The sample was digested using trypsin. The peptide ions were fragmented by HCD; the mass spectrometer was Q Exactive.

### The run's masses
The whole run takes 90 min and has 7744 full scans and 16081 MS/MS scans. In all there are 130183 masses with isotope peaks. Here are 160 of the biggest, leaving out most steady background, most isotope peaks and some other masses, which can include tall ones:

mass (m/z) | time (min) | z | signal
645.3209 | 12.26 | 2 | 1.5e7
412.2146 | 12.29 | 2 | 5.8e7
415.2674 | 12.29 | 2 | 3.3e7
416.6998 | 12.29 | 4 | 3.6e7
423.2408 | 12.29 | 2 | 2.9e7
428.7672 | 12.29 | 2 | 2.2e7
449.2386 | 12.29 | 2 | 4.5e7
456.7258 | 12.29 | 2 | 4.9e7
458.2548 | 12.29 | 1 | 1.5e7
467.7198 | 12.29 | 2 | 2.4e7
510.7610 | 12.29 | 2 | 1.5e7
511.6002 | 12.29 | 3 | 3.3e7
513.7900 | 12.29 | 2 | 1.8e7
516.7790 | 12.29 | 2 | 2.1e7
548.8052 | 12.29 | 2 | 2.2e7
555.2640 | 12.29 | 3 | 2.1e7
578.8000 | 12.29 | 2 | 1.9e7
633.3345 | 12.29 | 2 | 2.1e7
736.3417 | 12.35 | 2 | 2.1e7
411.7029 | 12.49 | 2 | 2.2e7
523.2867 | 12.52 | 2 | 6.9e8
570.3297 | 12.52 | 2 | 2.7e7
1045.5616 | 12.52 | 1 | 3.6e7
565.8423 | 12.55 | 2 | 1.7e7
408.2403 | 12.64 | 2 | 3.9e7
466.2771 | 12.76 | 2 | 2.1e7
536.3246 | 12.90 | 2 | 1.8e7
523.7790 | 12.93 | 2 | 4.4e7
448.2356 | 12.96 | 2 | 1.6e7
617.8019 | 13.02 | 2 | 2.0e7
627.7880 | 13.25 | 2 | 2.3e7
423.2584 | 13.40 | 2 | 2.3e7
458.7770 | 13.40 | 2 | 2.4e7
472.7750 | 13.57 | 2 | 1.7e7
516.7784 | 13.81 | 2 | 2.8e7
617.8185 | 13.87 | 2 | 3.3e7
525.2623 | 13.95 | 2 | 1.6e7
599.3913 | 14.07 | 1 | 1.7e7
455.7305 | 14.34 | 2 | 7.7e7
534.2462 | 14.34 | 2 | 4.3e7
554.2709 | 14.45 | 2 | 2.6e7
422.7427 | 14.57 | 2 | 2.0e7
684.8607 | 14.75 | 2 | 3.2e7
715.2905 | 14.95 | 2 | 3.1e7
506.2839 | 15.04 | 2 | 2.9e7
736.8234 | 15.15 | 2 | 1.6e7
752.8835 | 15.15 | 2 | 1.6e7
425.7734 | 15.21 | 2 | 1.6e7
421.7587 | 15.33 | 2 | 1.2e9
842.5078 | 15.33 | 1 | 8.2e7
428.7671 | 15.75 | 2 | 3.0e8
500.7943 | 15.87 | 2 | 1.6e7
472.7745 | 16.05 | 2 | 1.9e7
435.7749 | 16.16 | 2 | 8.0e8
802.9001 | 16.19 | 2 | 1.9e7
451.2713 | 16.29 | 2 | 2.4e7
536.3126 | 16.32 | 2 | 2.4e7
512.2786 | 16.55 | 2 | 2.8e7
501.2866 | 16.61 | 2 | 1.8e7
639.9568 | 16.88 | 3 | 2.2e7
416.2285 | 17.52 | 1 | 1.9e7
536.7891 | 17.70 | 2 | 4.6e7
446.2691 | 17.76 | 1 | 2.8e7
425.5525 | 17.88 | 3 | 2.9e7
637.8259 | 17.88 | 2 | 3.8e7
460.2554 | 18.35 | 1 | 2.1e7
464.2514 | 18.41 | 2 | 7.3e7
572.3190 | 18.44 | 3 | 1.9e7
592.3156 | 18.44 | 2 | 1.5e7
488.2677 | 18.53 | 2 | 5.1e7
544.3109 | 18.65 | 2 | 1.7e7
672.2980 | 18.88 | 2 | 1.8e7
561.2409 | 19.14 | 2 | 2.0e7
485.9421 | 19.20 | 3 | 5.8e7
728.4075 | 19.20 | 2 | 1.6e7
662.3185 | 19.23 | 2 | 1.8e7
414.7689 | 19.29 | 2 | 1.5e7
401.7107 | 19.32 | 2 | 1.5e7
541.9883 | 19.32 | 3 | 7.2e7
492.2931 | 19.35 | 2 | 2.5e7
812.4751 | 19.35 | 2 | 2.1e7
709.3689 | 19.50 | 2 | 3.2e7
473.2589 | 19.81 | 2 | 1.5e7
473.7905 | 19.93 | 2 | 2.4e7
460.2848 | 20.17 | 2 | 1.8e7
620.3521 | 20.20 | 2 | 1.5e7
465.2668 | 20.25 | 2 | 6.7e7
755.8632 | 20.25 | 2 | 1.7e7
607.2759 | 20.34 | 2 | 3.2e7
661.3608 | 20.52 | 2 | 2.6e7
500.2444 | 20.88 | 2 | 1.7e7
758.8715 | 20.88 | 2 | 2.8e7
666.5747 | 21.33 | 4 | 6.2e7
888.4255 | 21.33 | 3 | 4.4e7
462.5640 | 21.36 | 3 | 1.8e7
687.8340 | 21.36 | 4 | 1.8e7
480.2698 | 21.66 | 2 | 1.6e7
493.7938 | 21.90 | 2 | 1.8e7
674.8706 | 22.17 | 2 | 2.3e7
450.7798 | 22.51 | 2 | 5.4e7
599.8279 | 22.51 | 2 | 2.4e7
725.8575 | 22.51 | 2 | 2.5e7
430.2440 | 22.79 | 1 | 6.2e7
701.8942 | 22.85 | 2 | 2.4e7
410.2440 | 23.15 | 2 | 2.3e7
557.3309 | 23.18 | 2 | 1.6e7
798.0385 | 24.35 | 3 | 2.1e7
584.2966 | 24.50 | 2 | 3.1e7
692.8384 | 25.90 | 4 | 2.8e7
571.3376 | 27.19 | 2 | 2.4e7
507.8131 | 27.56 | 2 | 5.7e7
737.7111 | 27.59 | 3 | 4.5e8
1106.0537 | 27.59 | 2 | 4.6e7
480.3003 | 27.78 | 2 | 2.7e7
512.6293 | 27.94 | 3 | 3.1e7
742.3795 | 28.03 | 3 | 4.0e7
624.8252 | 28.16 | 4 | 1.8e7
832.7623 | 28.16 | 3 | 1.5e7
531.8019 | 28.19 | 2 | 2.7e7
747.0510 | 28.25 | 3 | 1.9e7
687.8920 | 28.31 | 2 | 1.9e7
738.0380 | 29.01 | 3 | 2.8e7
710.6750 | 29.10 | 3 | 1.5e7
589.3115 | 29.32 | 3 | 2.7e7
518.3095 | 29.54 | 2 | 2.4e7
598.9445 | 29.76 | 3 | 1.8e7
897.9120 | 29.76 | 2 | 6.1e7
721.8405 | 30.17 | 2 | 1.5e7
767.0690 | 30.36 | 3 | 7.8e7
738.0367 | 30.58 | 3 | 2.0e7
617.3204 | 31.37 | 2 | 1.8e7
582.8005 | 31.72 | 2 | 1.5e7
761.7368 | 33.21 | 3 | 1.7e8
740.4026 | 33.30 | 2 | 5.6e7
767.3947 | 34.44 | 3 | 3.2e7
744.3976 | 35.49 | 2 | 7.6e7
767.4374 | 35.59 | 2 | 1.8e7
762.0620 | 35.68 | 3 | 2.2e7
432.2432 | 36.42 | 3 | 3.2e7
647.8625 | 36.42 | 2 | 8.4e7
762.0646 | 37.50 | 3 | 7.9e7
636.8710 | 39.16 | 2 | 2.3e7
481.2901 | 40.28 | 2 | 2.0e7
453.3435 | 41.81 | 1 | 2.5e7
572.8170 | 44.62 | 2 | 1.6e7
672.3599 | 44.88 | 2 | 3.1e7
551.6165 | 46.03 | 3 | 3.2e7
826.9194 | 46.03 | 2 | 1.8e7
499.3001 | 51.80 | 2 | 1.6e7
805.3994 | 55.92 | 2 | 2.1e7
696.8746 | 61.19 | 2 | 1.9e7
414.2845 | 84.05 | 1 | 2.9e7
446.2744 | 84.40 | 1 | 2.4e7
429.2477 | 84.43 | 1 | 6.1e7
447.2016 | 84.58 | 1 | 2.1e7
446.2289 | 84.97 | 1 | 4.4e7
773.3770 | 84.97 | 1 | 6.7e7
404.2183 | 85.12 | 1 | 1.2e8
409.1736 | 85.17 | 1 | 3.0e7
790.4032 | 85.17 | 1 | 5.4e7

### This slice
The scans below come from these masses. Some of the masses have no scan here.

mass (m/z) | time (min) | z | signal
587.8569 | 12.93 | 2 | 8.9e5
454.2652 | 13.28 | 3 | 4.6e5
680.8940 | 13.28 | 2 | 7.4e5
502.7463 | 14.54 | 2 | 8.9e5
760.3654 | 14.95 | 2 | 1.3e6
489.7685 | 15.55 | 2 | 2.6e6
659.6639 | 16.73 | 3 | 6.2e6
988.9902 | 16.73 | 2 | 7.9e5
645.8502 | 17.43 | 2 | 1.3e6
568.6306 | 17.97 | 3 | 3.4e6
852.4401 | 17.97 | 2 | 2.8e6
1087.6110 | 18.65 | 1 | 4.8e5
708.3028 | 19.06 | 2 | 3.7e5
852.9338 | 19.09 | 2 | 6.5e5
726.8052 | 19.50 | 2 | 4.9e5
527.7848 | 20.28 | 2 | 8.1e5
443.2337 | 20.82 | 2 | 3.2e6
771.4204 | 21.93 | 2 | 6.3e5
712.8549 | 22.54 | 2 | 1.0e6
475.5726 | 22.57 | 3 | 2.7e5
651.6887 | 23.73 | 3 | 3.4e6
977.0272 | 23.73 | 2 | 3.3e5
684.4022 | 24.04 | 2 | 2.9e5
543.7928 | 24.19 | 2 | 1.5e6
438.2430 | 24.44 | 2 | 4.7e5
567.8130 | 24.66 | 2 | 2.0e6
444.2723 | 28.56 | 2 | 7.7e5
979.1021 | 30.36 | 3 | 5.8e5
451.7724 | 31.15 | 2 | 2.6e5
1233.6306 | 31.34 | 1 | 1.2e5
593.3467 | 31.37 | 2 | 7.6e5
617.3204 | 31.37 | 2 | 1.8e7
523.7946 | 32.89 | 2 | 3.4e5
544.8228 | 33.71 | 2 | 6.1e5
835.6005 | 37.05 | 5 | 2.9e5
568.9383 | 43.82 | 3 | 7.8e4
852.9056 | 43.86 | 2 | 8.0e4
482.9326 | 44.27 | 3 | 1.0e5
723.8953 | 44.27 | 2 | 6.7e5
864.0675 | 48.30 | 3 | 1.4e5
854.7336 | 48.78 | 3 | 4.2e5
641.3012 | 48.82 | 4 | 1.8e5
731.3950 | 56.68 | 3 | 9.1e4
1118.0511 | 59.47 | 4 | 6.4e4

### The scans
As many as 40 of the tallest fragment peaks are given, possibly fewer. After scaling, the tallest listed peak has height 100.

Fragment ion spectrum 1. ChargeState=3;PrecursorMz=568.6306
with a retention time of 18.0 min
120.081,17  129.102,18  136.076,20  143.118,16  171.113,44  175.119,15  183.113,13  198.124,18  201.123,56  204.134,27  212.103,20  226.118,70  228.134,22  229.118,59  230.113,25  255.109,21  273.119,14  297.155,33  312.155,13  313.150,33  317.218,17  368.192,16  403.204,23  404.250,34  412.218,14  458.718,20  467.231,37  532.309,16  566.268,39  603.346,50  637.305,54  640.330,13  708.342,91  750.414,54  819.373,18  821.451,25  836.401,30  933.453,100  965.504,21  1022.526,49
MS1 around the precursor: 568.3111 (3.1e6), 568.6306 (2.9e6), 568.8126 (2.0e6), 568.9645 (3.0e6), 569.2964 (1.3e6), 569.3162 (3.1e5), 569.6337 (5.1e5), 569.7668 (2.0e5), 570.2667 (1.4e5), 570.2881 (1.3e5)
Peptide call: VEVTQTLPQAAYNNR (prob. 0.99)
Identified fragments: 136.076 [imm Y], 175.119 [y1], 198.124 [internal-PQ-CO], 201.123 [a2], 212.103 [internal-TQ-H2O], 226.118 [internal-PQ], 229.118 [b2], 230.113 [internal-TQ], 297.155 [internal-PQA], 368.192 [internal-PQAA], 403.204 [y3], 458.718 [y8-NH3 2+], 467.231 [y8 2+], 566.268 [y4], 637.305 [y5], 640.330 [b6-H2O], 708.342 [y6], 819.373 [y7-NH3], 836.401 [y7], 933.453 [y8]
Further peaks fit a co-eluting peptide: LGGSAFAQSLGK (2+), giving 171.113 [b2], 204.134 [y2], 228.134 [b3], 317.218 [y3], 404.250 [y4], 532.309 [y5], 603.346 [y6], 750.414 [y7], 821.451 [y8], 965.504 [y10], 1022.526 [y11]

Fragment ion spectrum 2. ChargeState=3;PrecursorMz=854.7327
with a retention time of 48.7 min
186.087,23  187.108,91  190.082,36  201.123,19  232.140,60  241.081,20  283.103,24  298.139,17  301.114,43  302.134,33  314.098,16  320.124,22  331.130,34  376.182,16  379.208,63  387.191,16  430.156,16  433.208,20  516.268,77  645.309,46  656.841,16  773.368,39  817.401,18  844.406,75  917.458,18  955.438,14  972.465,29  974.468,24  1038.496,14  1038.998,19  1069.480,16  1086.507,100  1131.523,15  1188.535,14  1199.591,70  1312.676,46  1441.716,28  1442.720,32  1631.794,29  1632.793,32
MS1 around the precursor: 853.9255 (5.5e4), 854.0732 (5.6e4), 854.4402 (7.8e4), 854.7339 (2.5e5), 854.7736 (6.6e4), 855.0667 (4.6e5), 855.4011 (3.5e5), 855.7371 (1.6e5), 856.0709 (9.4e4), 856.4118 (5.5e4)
Peptide call: SVDGQEDSIW(+3.99)ELLNQAQEHFGR (prob. 0.90)
Identified fragments: 186.087 [internal-GQ], 187.108 [b2], 201.123 [internal-SI], 232.140 [y2], 301.114 [internal-DGQ], 302.134 [b3], 320.124 [internal-W(+3.99)E], 379.208 [y3], 387.191 [y6 2+], 430.156 [internal-DGQE], 433.208 [internal-IW(+3.99)E], 516.268 [y4], 645.309 [y5], 656.841 [y11 2+], 773.368 [y6], 844.406 [y7], 955.438 [y8-NH3], 972.465 [y8], 1038.496 [y17 2+], 1038.998 [y17 2+ M+1], 1069.480 [y9-NH3], 1086.507 [y9], 1188.535 [y20 2+], 1199.591 [y10], 1312.676 [y11], 1441.716 [y12], 1442.720 [y12 M+1], 1631.794 [y13], 1632.793 [y13 M+1]

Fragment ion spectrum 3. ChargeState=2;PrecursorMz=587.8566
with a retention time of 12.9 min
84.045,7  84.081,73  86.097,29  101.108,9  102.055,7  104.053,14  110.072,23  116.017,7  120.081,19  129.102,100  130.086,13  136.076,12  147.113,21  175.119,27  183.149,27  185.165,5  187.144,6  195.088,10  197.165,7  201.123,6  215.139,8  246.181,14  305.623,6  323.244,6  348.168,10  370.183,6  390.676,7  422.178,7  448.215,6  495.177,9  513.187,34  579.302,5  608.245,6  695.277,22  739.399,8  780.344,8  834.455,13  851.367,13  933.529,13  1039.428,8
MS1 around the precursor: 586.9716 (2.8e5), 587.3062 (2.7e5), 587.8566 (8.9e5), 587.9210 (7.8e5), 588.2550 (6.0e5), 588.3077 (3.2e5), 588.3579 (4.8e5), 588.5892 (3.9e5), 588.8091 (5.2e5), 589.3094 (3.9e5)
Peptide call: KLVTGSTIEVK (prob. 0.90)
Identified fragments: 84.045 [imm E-H2O], 84.081 [imm K-NH3], 86.097 [imm L/I], 101.108 [a1], 102.055 [imm E], 129.102 [y1-H2O], 130.086 [y1-NH3], 147.113 [y1], 246.181 [y2], 323.244 [b3-H2O], 834.455 [y8], 933.529 [y9]

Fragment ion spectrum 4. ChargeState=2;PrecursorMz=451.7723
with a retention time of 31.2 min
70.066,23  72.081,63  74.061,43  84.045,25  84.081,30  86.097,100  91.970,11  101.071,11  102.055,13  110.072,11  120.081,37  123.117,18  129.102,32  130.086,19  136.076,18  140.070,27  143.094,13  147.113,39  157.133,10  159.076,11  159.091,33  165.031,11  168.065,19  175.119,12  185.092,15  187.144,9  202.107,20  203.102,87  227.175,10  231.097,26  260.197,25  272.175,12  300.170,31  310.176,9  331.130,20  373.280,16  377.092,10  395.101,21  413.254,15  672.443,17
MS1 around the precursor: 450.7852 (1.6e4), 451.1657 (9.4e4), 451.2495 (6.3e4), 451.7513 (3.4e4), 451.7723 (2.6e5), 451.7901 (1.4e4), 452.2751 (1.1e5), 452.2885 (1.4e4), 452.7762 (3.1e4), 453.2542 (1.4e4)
Peptide call: TEWLIIK (prob. 0.45); or TEWLLLK (prob. 0.45)
I/L variants: identical fragment masses.
Identified fragments, assuming the first: 74.061 [a1], 84.045 [imm E-H2O], 84.081 [imm K-NH3], 86.097 [imm L/I], 102.055 [imm E], 129.102 [y1-H2O], 130.086 [y1-NH3], 147.113 [y1], 159.091 [imm W], 203.102 [a2], 227.175 [internal-LI], 231.097 [b2], 260.197 [y2], 272.175 [internal-WL-CO], 300.170 [internal-WL], 373.280 [y3], 413.254 [internal-WLI], 672.443 [y5]

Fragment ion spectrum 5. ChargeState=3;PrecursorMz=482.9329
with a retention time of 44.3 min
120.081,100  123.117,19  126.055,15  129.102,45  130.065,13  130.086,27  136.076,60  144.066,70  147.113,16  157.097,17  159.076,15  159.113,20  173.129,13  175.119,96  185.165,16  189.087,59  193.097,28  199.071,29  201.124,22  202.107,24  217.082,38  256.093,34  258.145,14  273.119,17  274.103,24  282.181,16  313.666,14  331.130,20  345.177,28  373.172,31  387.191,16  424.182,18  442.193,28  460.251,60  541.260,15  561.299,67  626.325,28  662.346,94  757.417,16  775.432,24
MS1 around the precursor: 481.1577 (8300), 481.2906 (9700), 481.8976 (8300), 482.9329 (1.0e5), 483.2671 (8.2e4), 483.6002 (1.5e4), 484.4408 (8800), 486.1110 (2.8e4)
Peptide call: DTGVISVLTTGLDR (prob. 0.99)
Identified fragments: 129.102 [internal-GV-CO], 157.097 [internal-GV], 159.076 [internal-TG], 173.129 [internal-IS-CO], 175.119 [y1], 189.087 [a2], 199.071 [b2-H2O], 201.124 [internal-IS], 217.082 [b2], 256.093 [b3-H2O], 258.145 [internal-TGV], 273.119 [y2-NH3], 274.103 [b3], 345.177 [a4], 373.172 [b4], 387.191 [internal-TGLD], 460.251 [y4], 561.299 [y5], 662.346 [y6], 757.417 [y7-H2O], 775.432 [y7]

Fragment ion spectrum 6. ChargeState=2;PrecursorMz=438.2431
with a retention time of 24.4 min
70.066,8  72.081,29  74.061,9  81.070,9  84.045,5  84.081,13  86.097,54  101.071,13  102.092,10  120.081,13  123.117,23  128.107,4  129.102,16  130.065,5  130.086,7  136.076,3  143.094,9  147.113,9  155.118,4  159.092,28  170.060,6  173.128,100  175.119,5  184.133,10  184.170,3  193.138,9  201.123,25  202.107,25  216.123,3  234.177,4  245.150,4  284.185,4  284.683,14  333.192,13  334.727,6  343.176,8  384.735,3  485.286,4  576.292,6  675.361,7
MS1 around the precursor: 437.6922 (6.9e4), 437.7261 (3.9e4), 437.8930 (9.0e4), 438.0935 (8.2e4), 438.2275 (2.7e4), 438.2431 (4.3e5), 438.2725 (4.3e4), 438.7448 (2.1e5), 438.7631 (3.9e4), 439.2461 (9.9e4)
Peptide call: TVVGWWK (prob. 0.60); or none of these (prob. 0.40)
Identified fragments: 72.081 [imm V], 74.061 [a1], 84.081 [imm K-NH3], 129.102 [y1-H2O], 130.086 [y1-NH3], 147.113 [y1], 159.092 [imm W], 173.128 [a2], 201.123 [b2], 333.192 [y2], 343.176 [internal-VGW], 576.292 [y4], 675.361 [y5]

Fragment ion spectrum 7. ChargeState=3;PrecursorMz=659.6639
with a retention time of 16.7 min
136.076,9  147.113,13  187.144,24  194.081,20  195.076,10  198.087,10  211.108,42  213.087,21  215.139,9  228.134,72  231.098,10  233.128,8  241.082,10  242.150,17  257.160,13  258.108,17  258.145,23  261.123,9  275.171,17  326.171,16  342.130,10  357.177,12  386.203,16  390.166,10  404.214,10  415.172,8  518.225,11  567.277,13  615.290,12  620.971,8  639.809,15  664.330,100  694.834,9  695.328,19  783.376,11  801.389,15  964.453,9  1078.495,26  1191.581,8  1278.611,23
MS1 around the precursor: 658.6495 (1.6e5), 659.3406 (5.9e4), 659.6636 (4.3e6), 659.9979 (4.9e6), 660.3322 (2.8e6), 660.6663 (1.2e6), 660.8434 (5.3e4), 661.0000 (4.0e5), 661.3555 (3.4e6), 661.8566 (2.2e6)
Peptide call: VQETLQSINYHPYEQK (prob. 0.99)
Identified fragments: 136.076 [imm Y], 147.113 [y1], 187.144 [internal-TL-CO], 211.108 [b2-NH3], 213.087 [internal-ET-H2O], 215.139 [internal-TL], 228.134 [b2], 231.098 [internal-ET], 233.128 [internal-PY-CO], 242.150 [internal-LQ], 257.160 [y2-H2O], 258.108 [internal-QE], 258.145 [y2-NH3], 261.123 [internal-PY], 275.171 [y2], 357.177 [b3], 386.203 [y3-H2O], 390.166 [internal-PYE], 404.214 [y3], 415.172 [internal-NYH], 518.225 [internal-PYEQ], 567.277 [y4], 639.809 [y10 2+], 664.330 [y5], 694.834 [y11-H2O 2+], 695.328 [y11-NH3 2+], 783.376 [y6-H2O], 801.389 [y6], 964.453 [y7], 1078.495 [y8], 1191.581 [y9], 1278.611 [y10]

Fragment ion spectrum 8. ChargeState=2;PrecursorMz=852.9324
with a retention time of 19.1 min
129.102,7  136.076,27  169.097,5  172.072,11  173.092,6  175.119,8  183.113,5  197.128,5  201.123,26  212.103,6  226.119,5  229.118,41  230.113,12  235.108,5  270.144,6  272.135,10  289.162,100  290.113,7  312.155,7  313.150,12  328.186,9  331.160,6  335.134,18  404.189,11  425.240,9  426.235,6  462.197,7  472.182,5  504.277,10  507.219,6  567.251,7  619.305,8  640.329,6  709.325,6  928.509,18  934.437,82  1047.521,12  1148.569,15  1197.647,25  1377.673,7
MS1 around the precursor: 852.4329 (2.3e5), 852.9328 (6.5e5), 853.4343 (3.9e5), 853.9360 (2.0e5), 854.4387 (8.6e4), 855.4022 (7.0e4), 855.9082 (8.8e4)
Relative to scan 1, this peptide measures about 0.98 Da heavier. Recurring here: scan 1's b2 and y1. Shifted by that mass: scan 1's y3 to 404.189, y4 to 567.251, y6 to 709.325, y8 to 934.437.
Peptide call: VEVTQTLPQAAYN(+0.98)NR (prob. 0.99)
Identified fragments: 136.076 [imm Y], 175.119 [y1], 201.123 [a2], 212.103 [internal-TQ-H2O], 226.119 [internal-PQ], 229.118 [b2], 230.113 [internal-TQ], 235.108 [internal-AY], 272.135 [y2-NH3], 289.162 [y2], 313.150 [internal-TQT-H2O], 328.186 [b3], 331.160 [internal-TQT], 404.189 [y3], 567.251 [y4], 640.329 [b6-H2O], 709.325 [y6], 934.437 [y8], 1047.521 [y9], 1148.569 [y10], 1377.673 [y12]

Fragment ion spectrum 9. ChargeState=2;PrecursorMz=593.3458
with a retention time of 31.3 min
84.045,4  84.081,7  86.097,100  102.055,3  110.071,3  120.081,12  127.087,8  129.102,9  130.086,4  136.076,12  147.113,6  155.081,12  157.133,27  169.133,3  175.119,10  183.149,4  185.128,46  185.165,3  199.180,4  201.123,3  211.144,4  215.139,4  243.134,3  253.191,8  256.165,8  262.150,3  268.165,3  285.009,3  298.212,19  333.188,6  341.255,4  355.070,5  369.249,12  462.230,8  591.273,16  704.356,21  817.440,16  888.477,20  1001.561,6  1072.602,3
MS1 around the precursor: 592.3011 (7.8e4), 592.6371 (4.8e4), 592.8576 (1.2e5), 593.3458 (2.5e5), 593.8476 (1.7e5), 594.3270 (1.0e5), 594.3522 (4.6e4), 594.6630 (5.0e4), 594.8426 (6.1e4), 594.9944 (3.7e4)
Peptide call: IAIALLEEASR (prob. 0.99)
Identified fragments: 84.045 [imm E-H2O], 86.097 [imm L/I], 102.055 [imm E], 157.133 [a2], 175.119 [y1], 185.128 [b2], 215.139 [internal-LE-CO], 243.134 [internal-LE], 256.165 [internal-AIA], 262.150 [y2], 298.212 [b3], 333.188 [y3], 341.255 [a4], 369.249 [b4], 462.230 [y4], 591.273 [y5], 704.356 [y6], 817.440 [y7], 888.477 [y8], 1001.561 [y9], 1072.602 [y10]

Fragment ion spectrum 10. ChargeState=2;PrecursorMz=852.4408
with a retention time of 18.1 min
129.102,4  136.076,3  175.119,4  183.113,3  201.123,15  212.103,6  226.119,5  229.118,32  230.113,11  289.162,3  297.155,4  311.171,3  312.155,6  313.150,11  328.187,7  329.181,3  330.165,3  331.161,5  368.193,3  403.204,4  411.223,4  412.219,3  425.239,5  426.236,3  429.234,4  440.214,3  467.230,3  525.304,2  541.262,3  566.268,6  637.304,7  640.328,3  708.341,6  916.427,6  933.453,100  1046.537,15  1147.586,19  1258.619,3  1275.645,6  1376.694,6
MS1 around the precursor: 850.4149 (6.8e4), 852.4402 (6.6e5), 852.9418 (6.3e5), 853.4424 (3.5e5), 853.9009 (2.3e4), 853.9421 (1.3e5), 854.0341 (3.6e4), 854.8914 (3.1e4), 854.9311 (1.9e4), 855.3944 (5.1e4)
The same neutral mass as scan 1, in a different charge state and at about the same time. Shared peaks include that scan's b2, y1, y3, y4, y5, y6, y8 and y8 2+.
Peptide call: VEVTQTLPQAAYNNR (prob. 0.99)
Identified fragments: 136.076 [imm Y], 175.119 [y1], 201.123 [a2], 212.103 [internal-TQ-H2O], 226.119 [internal-PQ], 229.118 [b2], 230.113 [internal-TQ], 289.162 [y2], 297.155 [internal-PQA], 311.171 [internal-VTQ-H2O], 312.155 [internal-EVT-H2O], 313.150 [internal-TQT-H2O], 328.187 [b3], 329.181 [internal-VTQ], 330.165 [internal-EVT], 331.161 [internal-TQT], 368.193 [internal-PQAA], 403.204 [y3], 411.223 [b4-H2O], 429.234 [b4], 467.230 [y8 2+], 566.268 [y4], 637.304 [y5], 640.328 [b6-H2O], 708.341 [y6], 916.427 [y8-NH3], 933.453 [y8], 1046.537 [y9], 1147.586 [y10], 1258.619 [y11-NH3], 1275.645 [y11], 1376.694 [y12]

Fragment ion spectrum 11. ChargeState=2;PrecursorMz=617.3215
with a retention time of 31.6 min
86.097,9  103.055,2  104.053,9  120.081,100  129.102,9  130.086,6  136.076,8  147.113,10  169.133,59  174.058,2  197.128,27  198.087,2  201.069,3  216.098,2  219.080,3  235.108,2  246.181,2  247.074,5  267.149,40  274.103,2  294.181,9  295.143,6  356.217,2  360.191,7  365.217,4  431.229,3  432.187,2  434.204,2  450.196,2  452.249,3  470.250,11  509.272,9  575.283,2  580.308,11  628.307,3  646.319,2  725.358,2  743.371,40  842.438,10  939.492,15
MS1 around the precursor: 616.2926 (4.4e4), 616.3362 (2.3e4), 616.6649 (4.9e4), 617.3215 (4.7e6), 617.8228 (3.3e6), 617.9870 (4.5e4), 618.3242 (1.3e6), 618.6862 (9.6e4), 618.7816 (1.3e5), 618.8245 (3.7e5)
Peptide call: MDTGDIEILVK (prob. 0.90)
Identified fragments: 86.097 [imm L/I], 104.053 [imm M], 129.102 [y1-H2O], 130.086 [y1-NH3], 147.113 [y1], 219.080 [a2], 246.181 [y2], 247.074 [b2]

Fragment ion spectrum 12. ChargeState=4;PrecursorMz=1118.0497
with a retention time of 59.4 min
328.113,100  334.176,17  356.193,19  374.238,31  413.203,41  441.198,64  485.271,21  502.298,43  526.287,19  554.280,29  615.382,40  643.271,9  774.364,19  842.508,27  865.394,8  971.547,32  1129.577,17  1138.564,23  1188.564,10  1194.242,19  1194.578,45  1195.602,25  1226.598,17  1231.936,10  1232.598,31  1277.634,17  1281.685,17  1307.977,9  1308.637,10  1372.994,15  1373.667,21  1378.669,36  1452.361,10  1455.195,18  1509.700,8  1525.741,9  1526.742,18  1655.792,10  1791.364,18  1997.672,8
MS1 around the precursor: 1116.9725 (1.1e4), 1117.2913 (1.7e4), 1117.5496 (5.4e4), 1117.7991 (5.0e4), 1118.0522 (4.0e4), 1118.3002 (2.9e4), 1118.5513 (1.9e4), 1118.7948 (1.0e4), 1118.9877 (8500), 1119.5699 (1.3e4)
Peptide call: IGYPDDIISNDNKLNNEYLELSYKEDEYFENIIQNLK as its M+3 isotope (prob. 0.50); or IGYPDDIISNDNKLNN(+0.98)EYLELSYKEDEYFENIIQNLK as its M+2 isotope (prob. 0.15); or IGYPDDIISNDNKLN(+0.98)NEYLELSYKEDEYFENIIQNLK as its M+2 isotope (prob. 0.15); or none of these (prob. 0.20)
The extra dalton could be deamidation or an isotope peak.
Identified fragments, assuming the first: 328.113 [internal-PDD], 334.176 [b3], 356.193 [internal-IQN], 374.238 [y3], 441.198 [internal-PDDI], 485.271 [y4-NH3], 502.298 [y4], 554.280 [internal-PDDII], 615.382 [y5], 643.271 [b6-H2O], 774.364 [b7], 842.508 [y7], 971.547 [y8], 1281.685 [y10], 1525.741 [y12], 1526.742 [y12 M+1], 1655.792 [b15-NH3]

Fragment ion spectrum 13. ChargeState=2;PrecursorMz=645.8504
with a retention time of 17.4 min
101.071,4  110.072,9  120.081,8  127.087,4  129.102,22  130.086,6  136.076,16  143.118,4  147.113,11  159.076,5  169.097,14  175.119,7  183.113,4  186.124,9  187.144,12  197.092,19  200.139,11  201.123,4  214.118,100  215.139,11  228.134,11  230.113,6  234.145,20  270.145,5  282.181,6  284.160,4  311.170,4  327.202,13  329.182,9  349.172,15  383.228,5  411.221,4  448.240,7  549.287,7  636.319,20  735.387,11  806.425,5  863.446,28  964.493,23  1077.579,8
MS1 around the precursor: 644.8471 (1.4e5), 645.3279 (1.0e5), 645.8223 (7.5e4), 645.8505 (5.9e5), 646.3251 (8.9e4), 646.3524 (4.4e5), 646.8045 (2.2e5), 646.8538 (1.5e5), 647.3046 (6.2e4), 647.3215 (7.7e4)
Peptide call: VNLTGAVSTVDSK (prob. 0.99)
Identified fragments: 129.102 [y1-H2O], 130.086 [y1-NH3], 147.113 [y1], 159.076 [internal-TG], 183.113 [internal-TV-H2O], 186.124 [a2], 187.144 [internal-LT-CO], 197.092 [b2-NH3], 200.139 [internal-NL-CO], 201.123 [internal-TV], 214.118 [b2], 215.139 [internal-LT], 228.134 [internal-NL], 230.113 [internal-TGA], 234.145 [y2], 311.170 [internal-NLT-H2O], 327.202 [b3], 329.182 [internal-NLT], 349.172 [y3], 411.221 [b4-NH3], 448.240 [y4], 549.287 [y5], 636.319 [y6], 735.387 [y7], 806.425 [y8], 863.446 [y9], 964.493 [y10], 1077.579 [y11]

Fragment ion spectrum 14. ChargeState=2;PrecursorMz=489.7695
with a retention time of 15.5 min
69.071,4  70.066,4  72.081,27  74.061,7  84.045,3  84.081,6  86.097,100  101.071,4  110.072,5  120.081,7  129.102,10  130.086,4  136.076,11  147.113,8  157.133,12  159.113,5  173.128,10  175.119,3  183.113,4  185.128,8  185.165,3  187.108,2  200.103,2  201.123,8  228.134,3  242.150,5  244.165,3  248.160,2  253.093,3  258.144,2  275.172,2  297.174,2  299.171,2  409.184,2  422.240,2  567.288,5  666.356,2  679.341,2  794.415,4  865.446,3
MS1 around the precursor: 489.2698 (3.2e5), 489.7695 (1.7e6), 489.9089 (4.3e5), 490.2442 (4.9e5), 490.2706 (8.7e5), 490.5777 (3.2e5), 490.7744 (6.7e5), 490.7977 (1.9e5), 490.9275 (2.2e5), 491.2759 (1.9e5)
Peptide call: ISVQEFQK (prob. 0.90)
Identified fragments: 72.081 [imm V], 84.045 [imm E-H2O], 84.081 [imm K-NH3], 86.097 [imm L/I], 101.071 [imm Q], 120.081 [imm F], 129.102 [y1-H2O], 130.086 [y1-NH3], 147.113 [y1], 159.113 [internal-SV-CO], 173.128 [a2], 183.113 [b2-H2O], 187.108 [internal-SV], 201.123 [b2], 228.134 [internal-VQ], 258.144 [y2-NH3], 275.172 [y2], 422.240 [y3], 679.341 [y5], 865.446 [y7]

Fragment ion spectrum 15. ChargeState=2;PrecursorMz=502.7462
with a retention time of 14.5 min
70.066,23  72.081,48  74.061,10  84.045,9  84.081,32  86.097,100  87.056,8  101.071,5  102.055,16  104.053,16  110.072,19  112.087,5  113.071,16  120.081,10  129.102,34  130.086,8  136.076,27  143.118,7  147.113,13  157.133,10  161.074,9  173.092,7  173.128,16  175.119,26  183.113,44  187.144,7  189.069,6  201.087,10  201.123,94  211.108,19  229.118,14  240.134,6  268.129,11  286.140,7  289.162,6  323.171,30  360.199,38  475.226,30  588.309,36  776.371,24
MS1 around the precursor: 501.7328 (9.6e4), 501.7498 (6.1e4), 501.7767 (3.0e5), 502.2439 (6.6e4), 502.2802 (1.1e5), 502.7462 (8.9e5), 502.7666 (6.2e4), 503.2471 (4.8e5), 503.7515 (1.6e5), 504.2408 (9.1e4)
Peptide call: EVGMLDANR (prob. 0.98)
Identified fragments: 72.081 [imm V], 84.045 [imm E-H2O], 86.097 [imm L/I], 87.056 [imm N], 102.055 [a1], 104.053 [imm M], 112.087 [imm R-NH3], 161.074 [internal-GM-CO], 175.119 [y1], 189.069 [internal-GM], 201.123 [a2], 211.108 [b2-H2O], 229.118 [b2], 268.129 [b3-H2O], 286.140 [b3], 289.162 [y2], 360.199 [y3], 475.226 [y4], 588.309 [y5], 776.371 [y7]

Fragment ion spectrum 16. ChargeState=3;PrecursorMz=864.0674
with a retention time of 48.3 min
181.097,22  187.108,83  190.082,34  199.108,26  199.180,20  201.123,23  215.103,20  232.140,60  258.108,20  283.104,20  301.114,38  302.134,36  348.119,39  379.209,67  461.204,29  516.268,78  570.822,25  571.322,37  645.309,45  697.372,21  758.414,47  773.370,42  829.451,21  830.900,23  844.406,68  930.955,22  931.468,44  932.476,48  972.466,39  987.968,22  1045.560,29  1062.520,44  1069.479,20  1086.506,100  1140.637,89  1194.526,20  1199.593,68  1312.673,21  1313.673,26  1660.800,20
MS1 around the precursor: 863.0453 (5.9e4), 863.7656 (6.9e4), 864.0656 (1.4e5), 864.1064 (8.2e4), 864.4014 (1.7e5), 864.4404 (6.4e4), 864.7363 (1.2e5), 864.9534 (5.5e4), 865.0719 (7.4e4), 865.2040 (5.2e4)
Against scan 2, this peptide measures about 28.00 Da heavier. Recurring here: scan 2's y4, y5, y6, y7, y8, y9, y10 and y11.
Peptide call: SVDGQEDSIW(+31.99)ELLNQAQEHFGR (prob. 0.80); or none of these (prob. 0.20)
Identified fragments: 187.108 [b2], 201.123 [internal-SI], 215.103 [internal-VD], 232.140 [y2], 258.108 [internal-QE], 301.114 [internal-DGQ], 302.134 [b3], 348.119 [internal-W(+31.99)E], 379.209 [y3], 461.204 [internal-IW(+31.99)E], 516.268 [y4], 645.309 [y5], 773.370 [y6], 844.406 [y7], 972.466 [y8], 987.968 [y16 2+], 1069.479 [y9-NH3], 1086.506 [y9], 1199.593 [y10], 1312.673 [y11], 1313.673 [y11 M+1]

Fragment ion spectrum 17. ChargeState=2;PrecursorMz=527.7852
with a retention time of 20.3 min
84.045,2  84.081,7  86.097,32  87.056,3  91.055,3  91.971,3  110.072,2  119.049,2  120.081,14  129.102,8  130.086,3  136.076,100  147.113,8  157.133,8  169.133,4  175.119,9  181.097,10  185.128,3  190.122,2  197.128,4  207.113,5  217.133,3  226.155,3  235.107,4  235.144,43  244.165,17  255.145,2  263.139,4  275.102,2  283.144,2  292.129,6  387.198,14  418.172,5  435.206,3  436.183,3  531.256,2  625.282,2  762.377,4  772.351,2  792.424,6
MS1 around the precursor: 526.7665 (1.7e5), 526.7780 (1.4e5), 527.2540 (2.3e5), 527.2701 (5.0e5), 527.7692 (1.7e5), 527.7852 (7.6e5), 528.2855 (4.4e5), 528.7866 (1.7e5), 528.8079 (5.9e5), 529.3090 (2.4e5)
Peptide call: YVSFNSLPK (prob. 0.90)
Identified fragments: 84.081 [imm K-NH3], 86.097 [imm L/I], 87.056 [imm N], 120.081 [imm F], 129.102 [y1-H2O], 130.086 [y1-NH3], 136.076 [imm Y], 147.113 [y1], 207.113 [internal-SF-CO], 226.155 [y2-H2O], 235.107 [internal-SF], 235.144 [a2], 244.165 [y2], 263.139 [b2], 436.183 [internal-SFNS], 792.424 [y7]

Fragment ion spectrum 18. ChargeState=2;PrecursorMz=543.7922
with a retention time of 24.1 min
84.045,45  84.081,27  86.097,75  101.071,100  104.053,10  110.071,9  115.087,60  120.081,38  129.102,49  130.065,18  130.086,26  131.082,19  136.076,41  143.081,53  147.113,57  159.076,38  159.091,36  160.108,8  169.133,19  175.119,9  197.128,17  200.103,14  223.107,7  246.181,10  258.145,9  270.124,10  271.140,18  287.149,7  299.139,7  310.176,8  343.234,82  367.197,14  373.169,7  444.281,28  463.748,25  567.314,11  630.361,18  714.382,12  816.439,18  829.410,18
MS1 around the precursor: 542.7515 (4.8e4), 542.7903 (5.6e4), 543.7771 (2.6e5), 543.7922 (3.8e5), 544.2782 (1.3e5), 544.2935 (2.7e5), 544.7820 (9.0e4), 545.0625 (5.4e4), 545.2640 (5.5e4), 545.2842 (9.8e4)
Peptide call: AAQWWTPVK (prob. 0.99)
Identified fragments: 84.045 [imm Q-NH3], 84.081 [imm K-NH3], 101.071 [imm Q], 115.087 [a2], 129.102 [y1-H2O], 130.086 [y1-NH3], 143.081 [b2], 147.113 [y1], 159.091 [imm W], 169.133 [internal-PV-CO], 197.128 [internal-PV], 200.103 [internal-AQ], 246.181 [y2], 271.140 [b3], 343.234 [y3], 444.281 [y4], 463.748 [y7-H2O 2+], 630.361 [y5], 816.439 [y6]

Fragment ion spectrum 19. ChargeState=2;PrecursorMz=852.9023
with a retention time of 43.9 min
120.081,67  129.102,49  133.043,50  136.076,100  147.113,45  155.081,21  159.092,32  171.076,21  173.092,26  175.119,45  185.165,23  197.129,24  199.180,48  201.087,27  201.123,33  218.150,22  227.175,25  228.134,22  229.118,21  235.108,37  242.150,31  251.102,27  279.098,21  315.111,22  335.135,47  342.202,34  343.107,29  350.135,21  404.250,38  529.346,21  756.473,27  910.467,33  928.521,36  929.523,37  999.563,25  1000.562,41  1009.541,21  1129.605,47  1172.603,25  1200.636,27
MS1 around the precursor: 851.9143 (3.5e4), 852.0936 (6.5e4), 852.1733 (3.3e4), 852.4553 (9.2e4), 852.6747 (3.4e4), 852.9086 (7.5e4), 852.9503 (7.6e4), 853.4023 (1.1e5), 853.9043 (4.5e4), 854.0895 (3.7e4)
Peptide call: EAC(+57.02)TAYVDFMISVAK (prob. 0.99)
Identified fragments: 120.081 [imm F], 129.102 [y1-H2O], 133.043 [imm C(cam)], 136.076 [imm Y], 147.113 [y1], 173.092 [a2], 201.087 [b2], 201.123 [y2-NH3], 218.150 [y2], 343.107 [b3-H2O], 404.250 [y4], 910.467 [y8], 1009.541 [y9], 1172.603 [y10]

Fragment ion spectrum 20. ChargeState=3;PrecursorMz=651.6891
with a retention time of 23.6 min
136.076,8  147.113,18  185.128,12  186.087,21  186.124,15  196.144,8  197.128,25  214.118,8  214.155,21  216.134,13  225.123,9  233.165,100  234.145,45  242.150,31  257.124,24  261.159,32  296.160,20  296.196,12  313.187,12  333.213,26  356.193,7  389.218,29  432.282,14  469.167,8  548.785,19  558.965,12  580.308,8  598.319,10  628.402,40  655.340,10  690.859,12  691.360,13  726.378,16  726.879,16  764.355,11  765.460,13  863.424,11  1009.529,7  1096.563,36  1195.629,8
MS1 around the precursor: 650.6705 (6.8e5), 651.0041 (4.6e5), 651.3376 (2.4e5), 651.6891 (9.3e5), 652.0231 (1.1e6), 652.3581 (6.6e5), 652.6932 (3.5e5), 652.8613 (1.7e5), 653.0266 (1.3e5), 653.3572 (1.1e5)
Peptide call: FLQLAANVSEDHPVVVSK (prob. 0.99)
Identified fragments: 147.113 [y1], 185.128 [internal-LA], 186.087 [internal-AN], 186.124 [internal-NV-CO], 197.128 [internal-PV], 214.118 [internal-NV], 214.155 [internal-LQ-CO], 216.134 [y2-H2O], 233.165 [a2], 234.145 [y2], 242.150 [internal-LQ], 257.124 [internal-AAN], 261.159 [b2], 296.196 [internal-PVV], 313.187 [internal-QLA], 333.213 [y3], 356.193 [internal-AANV], 389.218 [b3], 432.282 [y4], 469.167 [internal-SEDH], 548.785 [y10 2+], 598.319 [y11 2+], 628.402 [y6], 655.340 [y12 2+], 690.859 [y13 2+], 691.360 [y13 2+ M+1], 726.378 [y14 2+], 726.879 [y14 2+ M+1], 765.460 [y7], 1009.529 [y9], 1096.563 [y10], 1195.629 [y11]

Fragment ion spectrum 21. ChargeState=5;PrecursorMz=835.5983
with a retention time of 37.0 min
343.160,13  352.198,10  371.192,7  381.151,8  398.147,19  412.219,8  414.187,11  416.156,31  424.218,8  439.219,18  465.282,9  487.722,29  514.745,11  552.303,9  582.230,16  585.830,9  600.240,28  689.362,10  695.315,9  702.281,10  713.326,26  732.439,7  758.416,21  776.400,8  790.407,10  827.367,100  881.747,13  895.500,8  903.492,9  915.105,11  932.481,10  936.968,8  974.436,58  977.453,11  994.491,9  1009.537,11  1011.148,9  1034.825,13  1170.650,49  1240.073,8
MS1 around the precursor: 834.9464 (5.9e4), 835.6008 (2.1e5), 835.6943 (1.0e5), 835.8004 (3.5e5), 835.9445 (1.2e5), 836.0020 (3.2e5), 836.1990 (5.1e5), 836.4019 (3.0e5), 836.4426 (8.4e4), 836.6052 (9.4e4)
Peptide call: HDYPSLNFVATSTVFQQDHN(+0.98)GYTHQDPGILTHLYEK (prob. 0.65); or HDYPSLNFVATSTVFQQDHNGYTHQ(+0.98)DPGILTHLYEK (prob. 0.10); or none of these (prob. 0.25)
Identified fragments, assuming the first: 352.198 [internal-LTH], 381.151 [internal-QDH], 398.147 [b3-H2O], 412.219 [internal-PSLN], 414.187 [b7 2+], 416.156 [b3], 439.219 [y3], 465.282 [internal-ILTH], 487.722 [b8 2+], 552.303 [y4], 582.230 [b5-H2O], 585.830 [y10 2+], 600.240 [b5], 689.362 [y5], 695.315 [b6-H2O], 713.326 [b6], 790.407 [y6], 827.367 [b7], 903.492 [y7], 974.436 [b8], 1170.650 [y10]

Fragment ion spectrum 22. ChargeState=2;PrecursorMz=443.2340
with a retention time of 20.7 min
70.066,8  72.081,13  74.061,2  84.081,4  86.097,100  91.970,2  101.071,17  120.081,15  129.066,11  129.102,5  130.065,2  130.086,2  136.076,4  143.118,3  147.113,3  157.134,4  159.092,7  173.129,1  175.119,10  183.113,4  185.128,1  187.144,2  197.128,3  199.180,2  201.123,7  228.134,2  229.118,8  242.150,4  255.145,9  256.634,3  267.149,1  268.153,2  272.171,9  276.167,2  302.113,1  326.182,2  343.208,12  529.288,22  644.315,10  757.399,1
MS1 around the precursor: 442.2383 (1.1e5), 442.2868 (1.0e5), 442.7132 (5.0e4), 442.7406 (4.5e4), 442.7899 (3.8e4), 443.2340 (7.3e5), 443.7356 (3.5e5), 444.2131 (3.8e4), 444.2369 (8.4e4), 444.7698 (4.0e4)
Peptide call: GALDWAPR (prob. 0.99)
Identified fragments: 70.066 [imm P], 86.097 [imm L/I], 101.071 [a2], 129.066 [b2], 157.134 [internal-AL-CO], 159.092 [imm W], 175.119 [y1], 185.128 [internal-AL], 201.123 [internal-LD-CO], 229.118 [internal-LD], 242.150 [b3], 255.145 [y2-NH3], 256.634 [y4-NH3 2+], 272.171 [y2], 302.113 [internal-DW], 326.182 [y3-NH3], 343.208 [y3], 529.288 [y4], 644.315 [y5], 757.399 [y6]

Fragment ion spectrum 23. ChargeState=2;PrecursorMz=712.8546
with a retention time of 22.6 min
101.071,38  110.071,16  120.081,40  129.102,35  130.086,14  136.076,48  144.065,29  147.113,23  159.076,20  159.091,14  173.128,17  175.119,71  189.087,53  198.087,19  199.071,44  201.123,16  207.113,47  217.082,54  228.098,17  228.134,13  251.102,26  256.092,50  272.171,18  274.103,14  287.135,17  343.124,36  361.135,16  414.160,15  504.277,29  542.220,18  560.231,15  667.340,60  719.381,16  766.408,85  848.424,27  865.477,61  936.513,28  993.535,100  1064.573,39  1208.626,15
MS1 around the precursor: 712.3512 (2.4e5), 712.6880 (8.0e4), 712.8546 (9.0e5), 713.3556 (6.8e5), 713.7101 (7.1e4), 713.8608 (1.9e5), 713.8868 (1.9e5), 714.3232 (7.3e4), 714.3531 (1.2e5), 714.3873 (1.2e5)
Peptide call: DTGSAGAVVYSIER (prob. 0.99)
Identified fragments: 136.076 [imm Y], 159.076 [internal-TG], 173.128 [internal-SI-CO], 175.119 [y1], 189.087 [a2], 199.071 [b2-H2O], 201.123 [internal-SI], 217.082 [b2], 228.134 [internal-GAV], 251.102 [internal-YS], 256.092 [b3-H2O], 274.103 [b3], 287.135 [y2-NH3], 343.124 [b4-H2O], 361.135 [b4], 414.160 [b5-H2O], 504.277 [y4], 542.220 [b7-H2O], 560.231 [b7], 667.340 [y5], 766.408 [y6], 865.477 [y7], 936.513 [y8], 993.535 [y9], 1064.573 [y10], 1208.626 [y12]

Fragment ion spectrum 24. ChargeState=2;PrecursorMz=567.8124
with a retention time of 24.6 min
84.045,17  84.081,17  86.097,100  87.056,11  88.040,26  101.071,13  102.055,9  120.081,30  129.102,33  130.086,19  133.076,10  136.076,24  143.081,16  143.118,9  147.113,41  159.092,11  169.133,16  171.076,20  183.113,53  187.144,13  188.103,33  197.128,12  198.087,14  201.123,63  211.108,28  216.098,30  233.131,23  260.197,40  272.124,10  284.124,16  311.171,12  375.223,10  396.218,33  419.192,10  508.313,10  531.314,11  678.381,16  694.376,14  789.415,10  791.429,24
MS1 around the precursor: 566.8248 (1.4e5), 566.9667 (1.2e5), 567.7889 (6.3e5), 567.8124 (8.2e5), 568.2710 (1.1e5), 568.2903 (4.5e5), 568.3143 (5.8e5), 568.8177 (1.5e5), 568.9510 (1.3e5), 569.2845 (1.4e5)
Peptide call: NTLQFGVDIK (prob. 0.98)
Identified fragments: 84.045 [imm Q-NH3], 84.081 [imm K-NH3], 86.097 [imm L/I], 87.056 [a1], 88.040 [imm D], 101.071 [imm Q], 120.081 [imm F], 129.102 [y1-H2O], 130.086 [y1-NH3], 147.113 [y1], 188.103 [a2], 198.087 [b2-H2O], 216.098 [b2], 260.197 [y2], 272.124 [internal-GVD], 311.171 [b3-H2O], 375.223 [y3], 419.192 [internal-FGVD], 531.314 [y5], 678.381 [y6], 789.415 [y7-NH3]

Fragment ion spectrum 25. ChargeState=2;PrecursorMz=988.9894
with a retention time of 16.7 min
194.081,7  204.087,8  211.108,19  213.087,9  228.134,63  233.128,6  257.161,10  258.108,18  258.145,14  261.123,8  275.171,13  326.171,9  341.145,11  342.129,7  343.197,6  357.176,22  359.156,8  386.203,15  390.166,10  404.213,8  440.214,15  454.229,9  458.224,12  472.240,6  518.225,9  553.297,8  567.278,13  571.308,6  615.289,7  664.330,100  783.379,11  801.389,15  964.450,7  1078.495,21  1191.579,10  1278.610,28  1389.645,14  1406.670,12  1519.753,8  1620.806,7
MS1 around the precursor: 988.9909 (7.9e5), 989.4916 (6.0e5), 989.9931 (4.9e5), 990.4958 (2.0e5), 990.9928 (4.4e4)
The same neutral mass as scan 7, in a different charge state and at about the same time. Shared peaks include that scan's y3, y4, y5, y6, y7, y8, y9 and y10.
Peptide call: VQETLQSINYHPYEQK (prob. 0.99)
Identified fragments: 211.108 [b2-NH3], 228.134 [b2], 233.128 [internal-PY-CO], 257.161 [y2-H2O], 258.108 [internal-QE], 258.145 [y2-NH3], 261.123 [internal-PY], 275.171 [y2], 341.145 [internal-QET-H2O], 343.197 [internal-TLQ], 357.176 [b3], 359.156 [internal-QET], 386.203 [y3-H2O], 390.166 [internal-PYE], 404.213 [y3], 440.214 [b4-H2O], 458.224 [b4], 472.240 [internal-QETL], 518.225 [internal-PYEQ], 553.297 [b5-H2O], 567.278 [y4], 571.308 [b5], 664.330 [y5], 783.379 [y6-H2O], 801.389 [y6], 964.450 [y7], 1078.495 [y8], 1191.579 [y9], 1278.610 [y10], 1389.645 [y11-NH3], 1406.670 [y11], 1519.753 [y12], 1620.806 [y13]

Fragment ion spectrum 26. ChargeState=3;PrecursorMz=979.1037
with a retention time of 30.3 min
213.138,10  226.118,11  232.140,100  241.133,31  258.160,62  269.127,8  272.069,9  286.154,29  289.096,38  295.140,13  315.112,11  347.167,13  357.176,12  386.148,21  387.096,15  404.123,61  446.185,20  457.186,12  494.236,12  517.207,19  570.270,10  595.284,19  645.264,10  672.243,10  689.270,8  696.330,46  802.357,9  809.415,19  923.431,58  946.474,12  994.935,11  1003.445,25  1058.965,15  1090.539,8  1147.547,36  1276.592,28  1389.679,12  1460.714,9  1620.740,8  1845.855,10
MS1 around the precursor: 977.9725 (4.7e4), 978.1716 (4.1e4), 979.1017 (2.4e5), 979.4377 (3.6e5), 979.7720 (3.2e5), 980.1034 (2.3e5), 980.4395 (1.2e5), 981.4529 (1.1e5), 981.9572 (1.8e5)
Peptide call: WVC(+57.02)QDLQC(+57.02)PGAC(+57.02)ALEGGSHITTFDGR (prob. 0.99)
Identified fragments: 226.118 [internal-PGA], 232.140 [y2], 258.160 [a2], 286.154 [b2], 289.096 [internal-C(+57.02)Q], 315.112 [internal-C(+57.02)PG], 347.167 [y3], 357.176 [internal-QDL], 386.148 [internal-QC(+57.02)P], 404.123 [internal-C(+57.02)QD], 446.185 [b3], 457.186 [internal-PGAC(+57.02)A], 494.236 [y4], 517.207 [internal-C(+57.02)QDL], 570.270 [internal-PGAC(+57.02)AL], 595.284 [y5], 672.243 [b5-NH3], 689.270 [b5], 696.330 [y6], 802.357 [b6], 809.415 [y7], 923.431 [y18 2+], 946.474 [y8], 994.935 [y19-NH3 2+], 1003.445 [y19 2+], 1058.965 [y20-NH3 2+], 1147.547 [y11], 1276.592 [y12], 1389.679 [y13], 1460.714 [y14], 1620.740 [y15], 1845.855 [y18]

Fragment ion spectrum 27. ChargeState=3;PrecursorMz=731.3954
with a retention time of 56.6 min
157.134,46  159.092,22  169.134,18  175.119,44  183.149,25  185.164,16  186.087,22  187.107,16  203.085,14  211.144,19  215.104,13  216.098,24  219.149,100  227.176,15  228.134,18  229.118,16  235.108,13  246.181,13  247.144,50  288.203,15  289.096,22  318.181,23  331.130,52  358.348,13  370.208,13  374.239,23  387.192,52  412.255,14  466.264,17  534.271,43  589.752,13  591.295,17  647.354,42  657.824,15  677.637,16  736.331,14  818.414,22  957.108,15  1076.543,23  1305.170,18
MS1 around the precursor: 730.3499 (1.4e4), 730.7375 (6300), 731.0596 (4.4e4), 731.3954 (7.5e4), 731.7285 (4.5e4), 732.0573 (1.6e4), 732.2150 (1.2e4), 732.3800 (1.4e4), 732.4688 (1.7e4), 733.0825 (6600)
Peptide call: VFAMAANLIAIDSQVLC(+57.02)GAVK as its M+1 isotope (prob. 0.90)
Identified fragments: 219.149 [a2], 228.134 [internal-GAV], 246.181 [y2], 247.144 [b2], 289.096 [internal-C(+57.02)GA], 318.181 [b3], 370.208 [internal-AANL], 374.239 [y4], 412.255 [internal-ANLI], 534.271 [y5], 591.295 [b6], 647.354 [y6], 818.414 [b8], 1076.543 [y10]

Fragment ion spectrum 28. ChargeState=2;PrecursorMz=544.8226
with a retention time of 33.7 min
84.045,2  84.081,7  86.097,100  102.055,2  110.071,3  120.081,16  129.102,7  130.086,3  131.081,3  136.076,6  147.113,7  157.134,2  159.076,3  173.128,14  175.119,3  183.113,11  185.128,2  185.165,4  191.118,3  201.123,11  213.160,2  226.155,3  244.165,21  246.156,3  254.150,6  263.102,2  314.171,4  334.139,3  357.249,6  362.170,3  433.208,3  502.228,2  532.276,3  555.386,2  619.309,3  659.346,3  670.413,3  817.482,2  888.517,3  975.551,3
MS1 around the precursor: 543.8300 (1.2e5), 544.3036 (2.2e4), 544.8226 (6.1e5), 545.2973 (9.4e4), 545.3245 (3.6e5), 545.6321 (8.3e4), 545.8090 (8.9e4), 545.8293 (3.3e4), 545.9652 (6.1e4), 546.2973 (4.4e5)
Peptide call: ISAFDVVLPK (prob. 0.99)
Identified fragments: 84.081 [imm K-NH3], 86.097 [imm L/I], 120.081 [imm F], 129.102 [y1-H2O], 130.086 [y1-NH3], 131.081 [internal-SA-CO], 147.113 [y1], 159.076 [internal-SA], 173.128 [a2], 183.113 [b2-H2O], 185.165 [internal-VL-CO], 201.123 [b2], 213.160 [internal-VL], 226.155 [y2-H2O], 244.165 [y2], 254.150 [b3-H2O], 263.102 [internal-FD], 314.171 [internal-DVV], 334.139 [internal-AFD], 357.249 [y3], 362.170 [internal-FDV], 433.208 [internal-AFDV], 555.386 [y5], 670.413 [y6], 817.482 [y7], 888.517 [y8], 975.551 [y9]

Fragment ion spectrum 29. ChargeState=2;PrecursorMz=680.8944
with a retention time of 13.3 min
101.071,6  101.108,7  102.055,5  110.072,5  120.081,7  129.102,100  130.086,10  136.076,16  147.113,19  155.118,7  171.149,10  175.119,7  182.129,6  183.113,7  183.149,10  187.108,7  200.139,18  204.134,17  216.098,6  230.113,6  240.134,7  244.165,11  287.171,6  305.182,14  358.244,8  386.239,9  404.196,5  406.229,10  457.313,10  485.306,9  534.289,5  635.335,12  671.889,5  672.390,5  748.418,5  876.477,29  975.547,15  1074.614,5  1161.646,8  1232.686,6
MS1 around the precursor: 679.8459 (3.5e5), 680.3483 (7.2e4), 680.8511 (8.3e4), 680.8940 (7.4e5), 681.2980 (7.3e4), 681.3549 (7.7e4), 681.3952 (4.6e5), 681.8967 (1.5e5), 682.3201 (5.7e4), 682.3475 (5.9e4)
Peptide call: KASVVGAITQTTGK (prob. 0.99)
Identified fragments: 101.071 [imm Q], 101.108 [a1], 129.102 [y1-H2O], 130.086 [y1-NH3], 147.113 [y1], 182.129 [b2-H2O], 183.113 [b2-NH3], 187.108 [y2-NH3], 200.139 [b2], 204.134 [y2], 230.113 [internal-TQ], 287.171 [b3], 305.182 [y3], 358.244 [a4], 386.239 [b4], 406.229 [y4], 457.313 [a5], 485.306 [b5], 534.289 [y5], 635.335 [y6], 671.889 [precursor-H2O 2+], 672.390 [precursor-H2O 2+ M+1], 748.418 [y7], 876.477 [y9], 975.547 [y10], 1074.614 [y11], 1161.646 [y12], 1232.686 [y13]

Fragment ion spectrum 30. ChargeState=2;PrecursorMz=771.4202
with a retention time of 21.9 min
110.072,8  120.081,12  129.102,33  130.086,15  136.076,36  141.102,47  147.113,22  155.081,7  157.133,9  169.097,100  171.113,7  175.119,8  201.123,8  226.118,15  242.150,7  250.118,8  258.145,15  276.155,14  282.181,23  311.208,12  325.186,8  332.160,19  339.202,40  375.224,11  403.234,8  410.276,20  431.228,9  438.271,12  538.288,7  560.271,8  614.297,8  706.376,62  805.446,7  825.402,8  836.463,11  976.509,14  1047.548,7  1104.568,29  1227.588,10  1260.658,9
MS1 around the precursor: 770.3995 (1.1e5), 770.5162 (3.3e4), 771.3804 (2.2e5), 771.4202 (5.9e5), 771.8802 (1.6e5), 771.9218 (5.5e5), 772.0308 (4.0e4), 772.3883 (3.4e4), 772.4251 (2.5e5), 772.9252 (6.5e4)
Peptide call: PALGVGAGNVPAYVEK (prob. 0.99)
Identified fragments: 129.102 [y1-H2O], 130.086 [y1-NH3], 136.076 [imm Y], 141.102 [a2], 147.113 [y1], 169.097 [b2], 171.113 [internal-LG], 242.150 [internal-ALG], 258.145 [y2-H2O], 276.155 [y2], 282.181 [b3], 311.208 [a4], 332.160 [internal-PAY], 339.202 [b4], 375.224 [y3], 410.276 [a5], 431.228 [internal-VPAY], 438.271 [b5], 538.288 [y4], 560.271 [internal-PAYVE], 706.376 [y6], 805.446 [y7], 836.463 [b10], 976.509 [y9], 1047.548 [y10], 1104.568 [y11], 1260.658 [y13]

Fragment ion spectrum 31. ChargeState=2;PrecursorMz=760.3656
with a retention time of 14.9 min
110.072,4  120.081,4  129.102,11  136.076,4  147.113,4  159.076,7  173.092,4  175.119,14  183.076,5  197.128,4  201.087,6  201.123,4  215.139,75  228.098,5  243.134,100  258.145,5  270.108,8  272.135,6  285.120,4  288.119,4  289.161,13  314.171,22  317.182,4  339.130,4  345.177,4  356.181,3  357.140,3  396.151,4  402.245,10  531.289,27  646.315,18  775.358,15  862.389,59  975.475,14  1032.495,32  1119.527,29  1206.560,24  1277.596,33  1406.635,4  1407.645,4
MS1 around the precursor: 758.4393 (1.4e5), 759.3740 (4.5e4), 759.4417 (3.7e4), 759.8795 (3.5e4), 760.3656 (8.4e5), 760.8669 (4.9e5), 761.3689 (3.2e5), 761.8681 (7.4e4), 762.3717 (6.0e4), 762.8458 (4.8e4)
Peptide call: IEASSGLSEDEINR (prob. 0.99)
Identified fragments: 159.076 [internal-AS], 173.092 [internal-EA-CO], 175.119 [y1], 183.076 [internal-EA-H2O], 201.087 [internal-EA], 201.123 [internal-LS], 215.139 [a2], 243.134 [b2], 258.145 [internal-SGL], 270.108 [internal-EAS-H2O], 272.135 [y2-NH3], 288.119 [internal-EAS], 289.161 [y2], 314.171 [b3], 345.177 [internal-SSGL], 402.245 [y3], 531.289 [y4], 646.315 [y5], 775.358 [y6], 862.389 [y7], 975.475 [y8], 1032.495 [y9], 1119.527 [y10], 1206.560 [y11], 1277.596 [y12], 1406.635 [y13], 1407.645 [y13 M+1]

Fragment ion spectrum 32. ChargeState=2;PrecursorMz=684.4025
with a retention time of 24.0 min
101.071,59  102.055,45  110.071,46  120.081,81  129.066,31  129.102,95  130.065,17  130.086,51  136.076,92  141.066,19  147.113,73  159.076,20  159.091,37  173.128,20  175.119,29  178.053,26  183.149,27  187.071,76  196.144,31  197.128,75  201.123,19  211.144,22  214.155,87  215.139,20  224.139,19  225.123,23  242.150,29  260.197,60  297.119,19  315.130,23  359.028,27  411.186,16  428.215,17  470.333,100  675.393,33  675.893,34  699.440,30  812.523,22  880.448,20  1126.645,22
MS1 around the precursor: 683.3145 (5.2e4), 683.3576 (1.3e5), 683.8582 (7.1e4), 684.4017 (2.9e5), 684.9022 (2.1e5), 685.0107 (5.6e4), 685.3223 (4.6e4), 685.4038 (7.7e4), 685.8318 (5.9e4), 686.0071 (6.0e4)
Peptide call: QLGEQLTQPILK (prob. 0.99)
Identified fragments: 101.071 [a1], 102.055 [imm E], 129.102 [y1-H2O], 130.086 [y1-NH3], 147.113 [y1], 159.076 [internal-GE-CO], 183.149 [internal-PI-CO], 187.071 [internal-GE], 197.128 [internal-LT-H2O], 211.144 [internal-PI], 214.155 [a2], 215.139 [internal-LT], 224.139 [b2-H2O], 225.123 [b2-NH3], 242.150 [b2], 260.197 [y2], 297.119 [internal-GEQ-H2O], 315.130 [internal-GEQ], 411.186 [b4-NH3], 428.215 [b4], 470.333 [y4], 675.393 [precursor-H2O 2+], 675.893 [precursor-H2O 2+ M+1], 699.440 [y6], 812.523 [y7], 880.448 [b8-H2O], 1126.645 [y10]

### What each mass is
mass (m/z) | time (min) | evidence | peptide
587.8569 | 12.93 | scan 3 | KLVTGSTIEVK
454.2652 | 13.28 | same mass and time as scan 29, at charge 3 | KASVVGAITQTTGK
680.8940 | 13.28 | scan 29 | KASVVGAITQTTGK
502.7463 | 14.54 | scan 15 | EVGMLDANR
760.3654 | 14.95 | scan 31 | IEASSGLSEDEINR
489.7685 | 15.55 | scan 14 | ISVQEFQK
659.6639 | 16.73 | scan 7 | VQETLQSINYHPYEQK
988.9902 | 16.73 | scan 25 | VQETLQSINYHPYEQK
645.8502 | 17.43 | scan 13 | VNLTGAVSTVDSK
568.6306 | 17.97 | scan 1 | VEVTQTLPQAAYNNR
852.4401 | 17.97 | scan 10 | VEVTQTLPQAAYNNR
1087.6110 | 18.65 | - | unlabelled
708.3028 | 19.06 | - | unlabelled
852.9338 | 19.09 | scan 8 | VEVTQTLPQAAYN(+0.98)NR
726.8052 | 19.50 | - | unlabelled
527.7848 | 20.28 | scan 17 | YVSFNSLPK
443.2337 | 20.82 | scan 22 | GALDWAPR
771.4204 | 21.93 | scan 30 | PALGVGAGNVPAYVEK
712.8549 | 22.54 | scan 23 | DTGSAGAVVYSIER
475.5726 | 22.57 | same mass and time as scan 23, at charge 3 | DTGSAGAVVYSIER
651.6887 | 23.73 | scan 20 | FLQLAANVSEDHPVVVSK
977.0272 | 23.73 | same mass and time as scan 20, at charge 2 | FLQLAANVSEDHPVVVSK
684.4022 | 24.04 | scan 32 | QLGEQLTQPILK
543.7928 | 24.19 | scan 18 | AAQWWTPVK
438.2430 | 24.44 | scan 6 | TVVGWWK (uncertain)
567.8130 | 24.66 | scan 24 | NTLQFGVDIK
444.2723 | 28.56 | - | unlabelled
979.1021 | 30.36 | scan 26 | WVC(+57.02)QDLQC(+57.02)PGAC(+57.02)ALEGGSHITTFDGR
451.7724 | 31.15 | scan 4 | TEWLIIK (I or L uncertain)
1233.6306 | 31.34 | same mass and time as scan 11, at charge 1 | MDTGDIEILVK
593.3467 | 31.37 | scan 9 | IAIALLEEASR
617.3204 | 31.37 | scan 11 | MDTGDIEILVK
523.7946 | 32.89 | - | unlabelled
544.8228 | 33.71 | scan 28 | ISAFDVVLPK
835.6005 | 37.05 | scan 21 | HDYPSLNFVATSTVFQQDHN(+0.98)GYTHQDPGILTHLYEK (uncertain)
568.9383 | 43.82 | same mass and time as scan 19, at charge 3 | EAC(+57.02)TAYVDFMISVAK
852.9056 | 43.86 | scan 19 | EAC(+57.02)TAYVDFMISVAK
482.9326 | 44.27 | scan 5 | DTGVISVLTTGLDR
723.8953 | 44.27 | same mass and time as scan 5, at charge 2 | DTGVISVLTTGLDR
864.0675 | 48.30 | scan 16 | SVDGQEDSIW(+31.99)ELLNQAQEHFGR (uncertain)
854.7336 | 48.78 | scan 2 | SVDGQEDSIW(+3.99)ELLNQAQEHFGR
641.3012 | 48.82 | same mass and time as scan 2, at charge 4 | SVDGQEDSIW(+3.99)ELLNQAQEHFGR
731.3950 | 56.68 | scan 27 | VFAMAANLIAIDSQVLC(+57.02)GAVK as its M+1 isotope
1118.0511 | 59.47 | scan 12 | IGYPDDIISNDNKLNNEYLELSYKEDEYFENIIQNLK as its M+3 isotope (uncertain)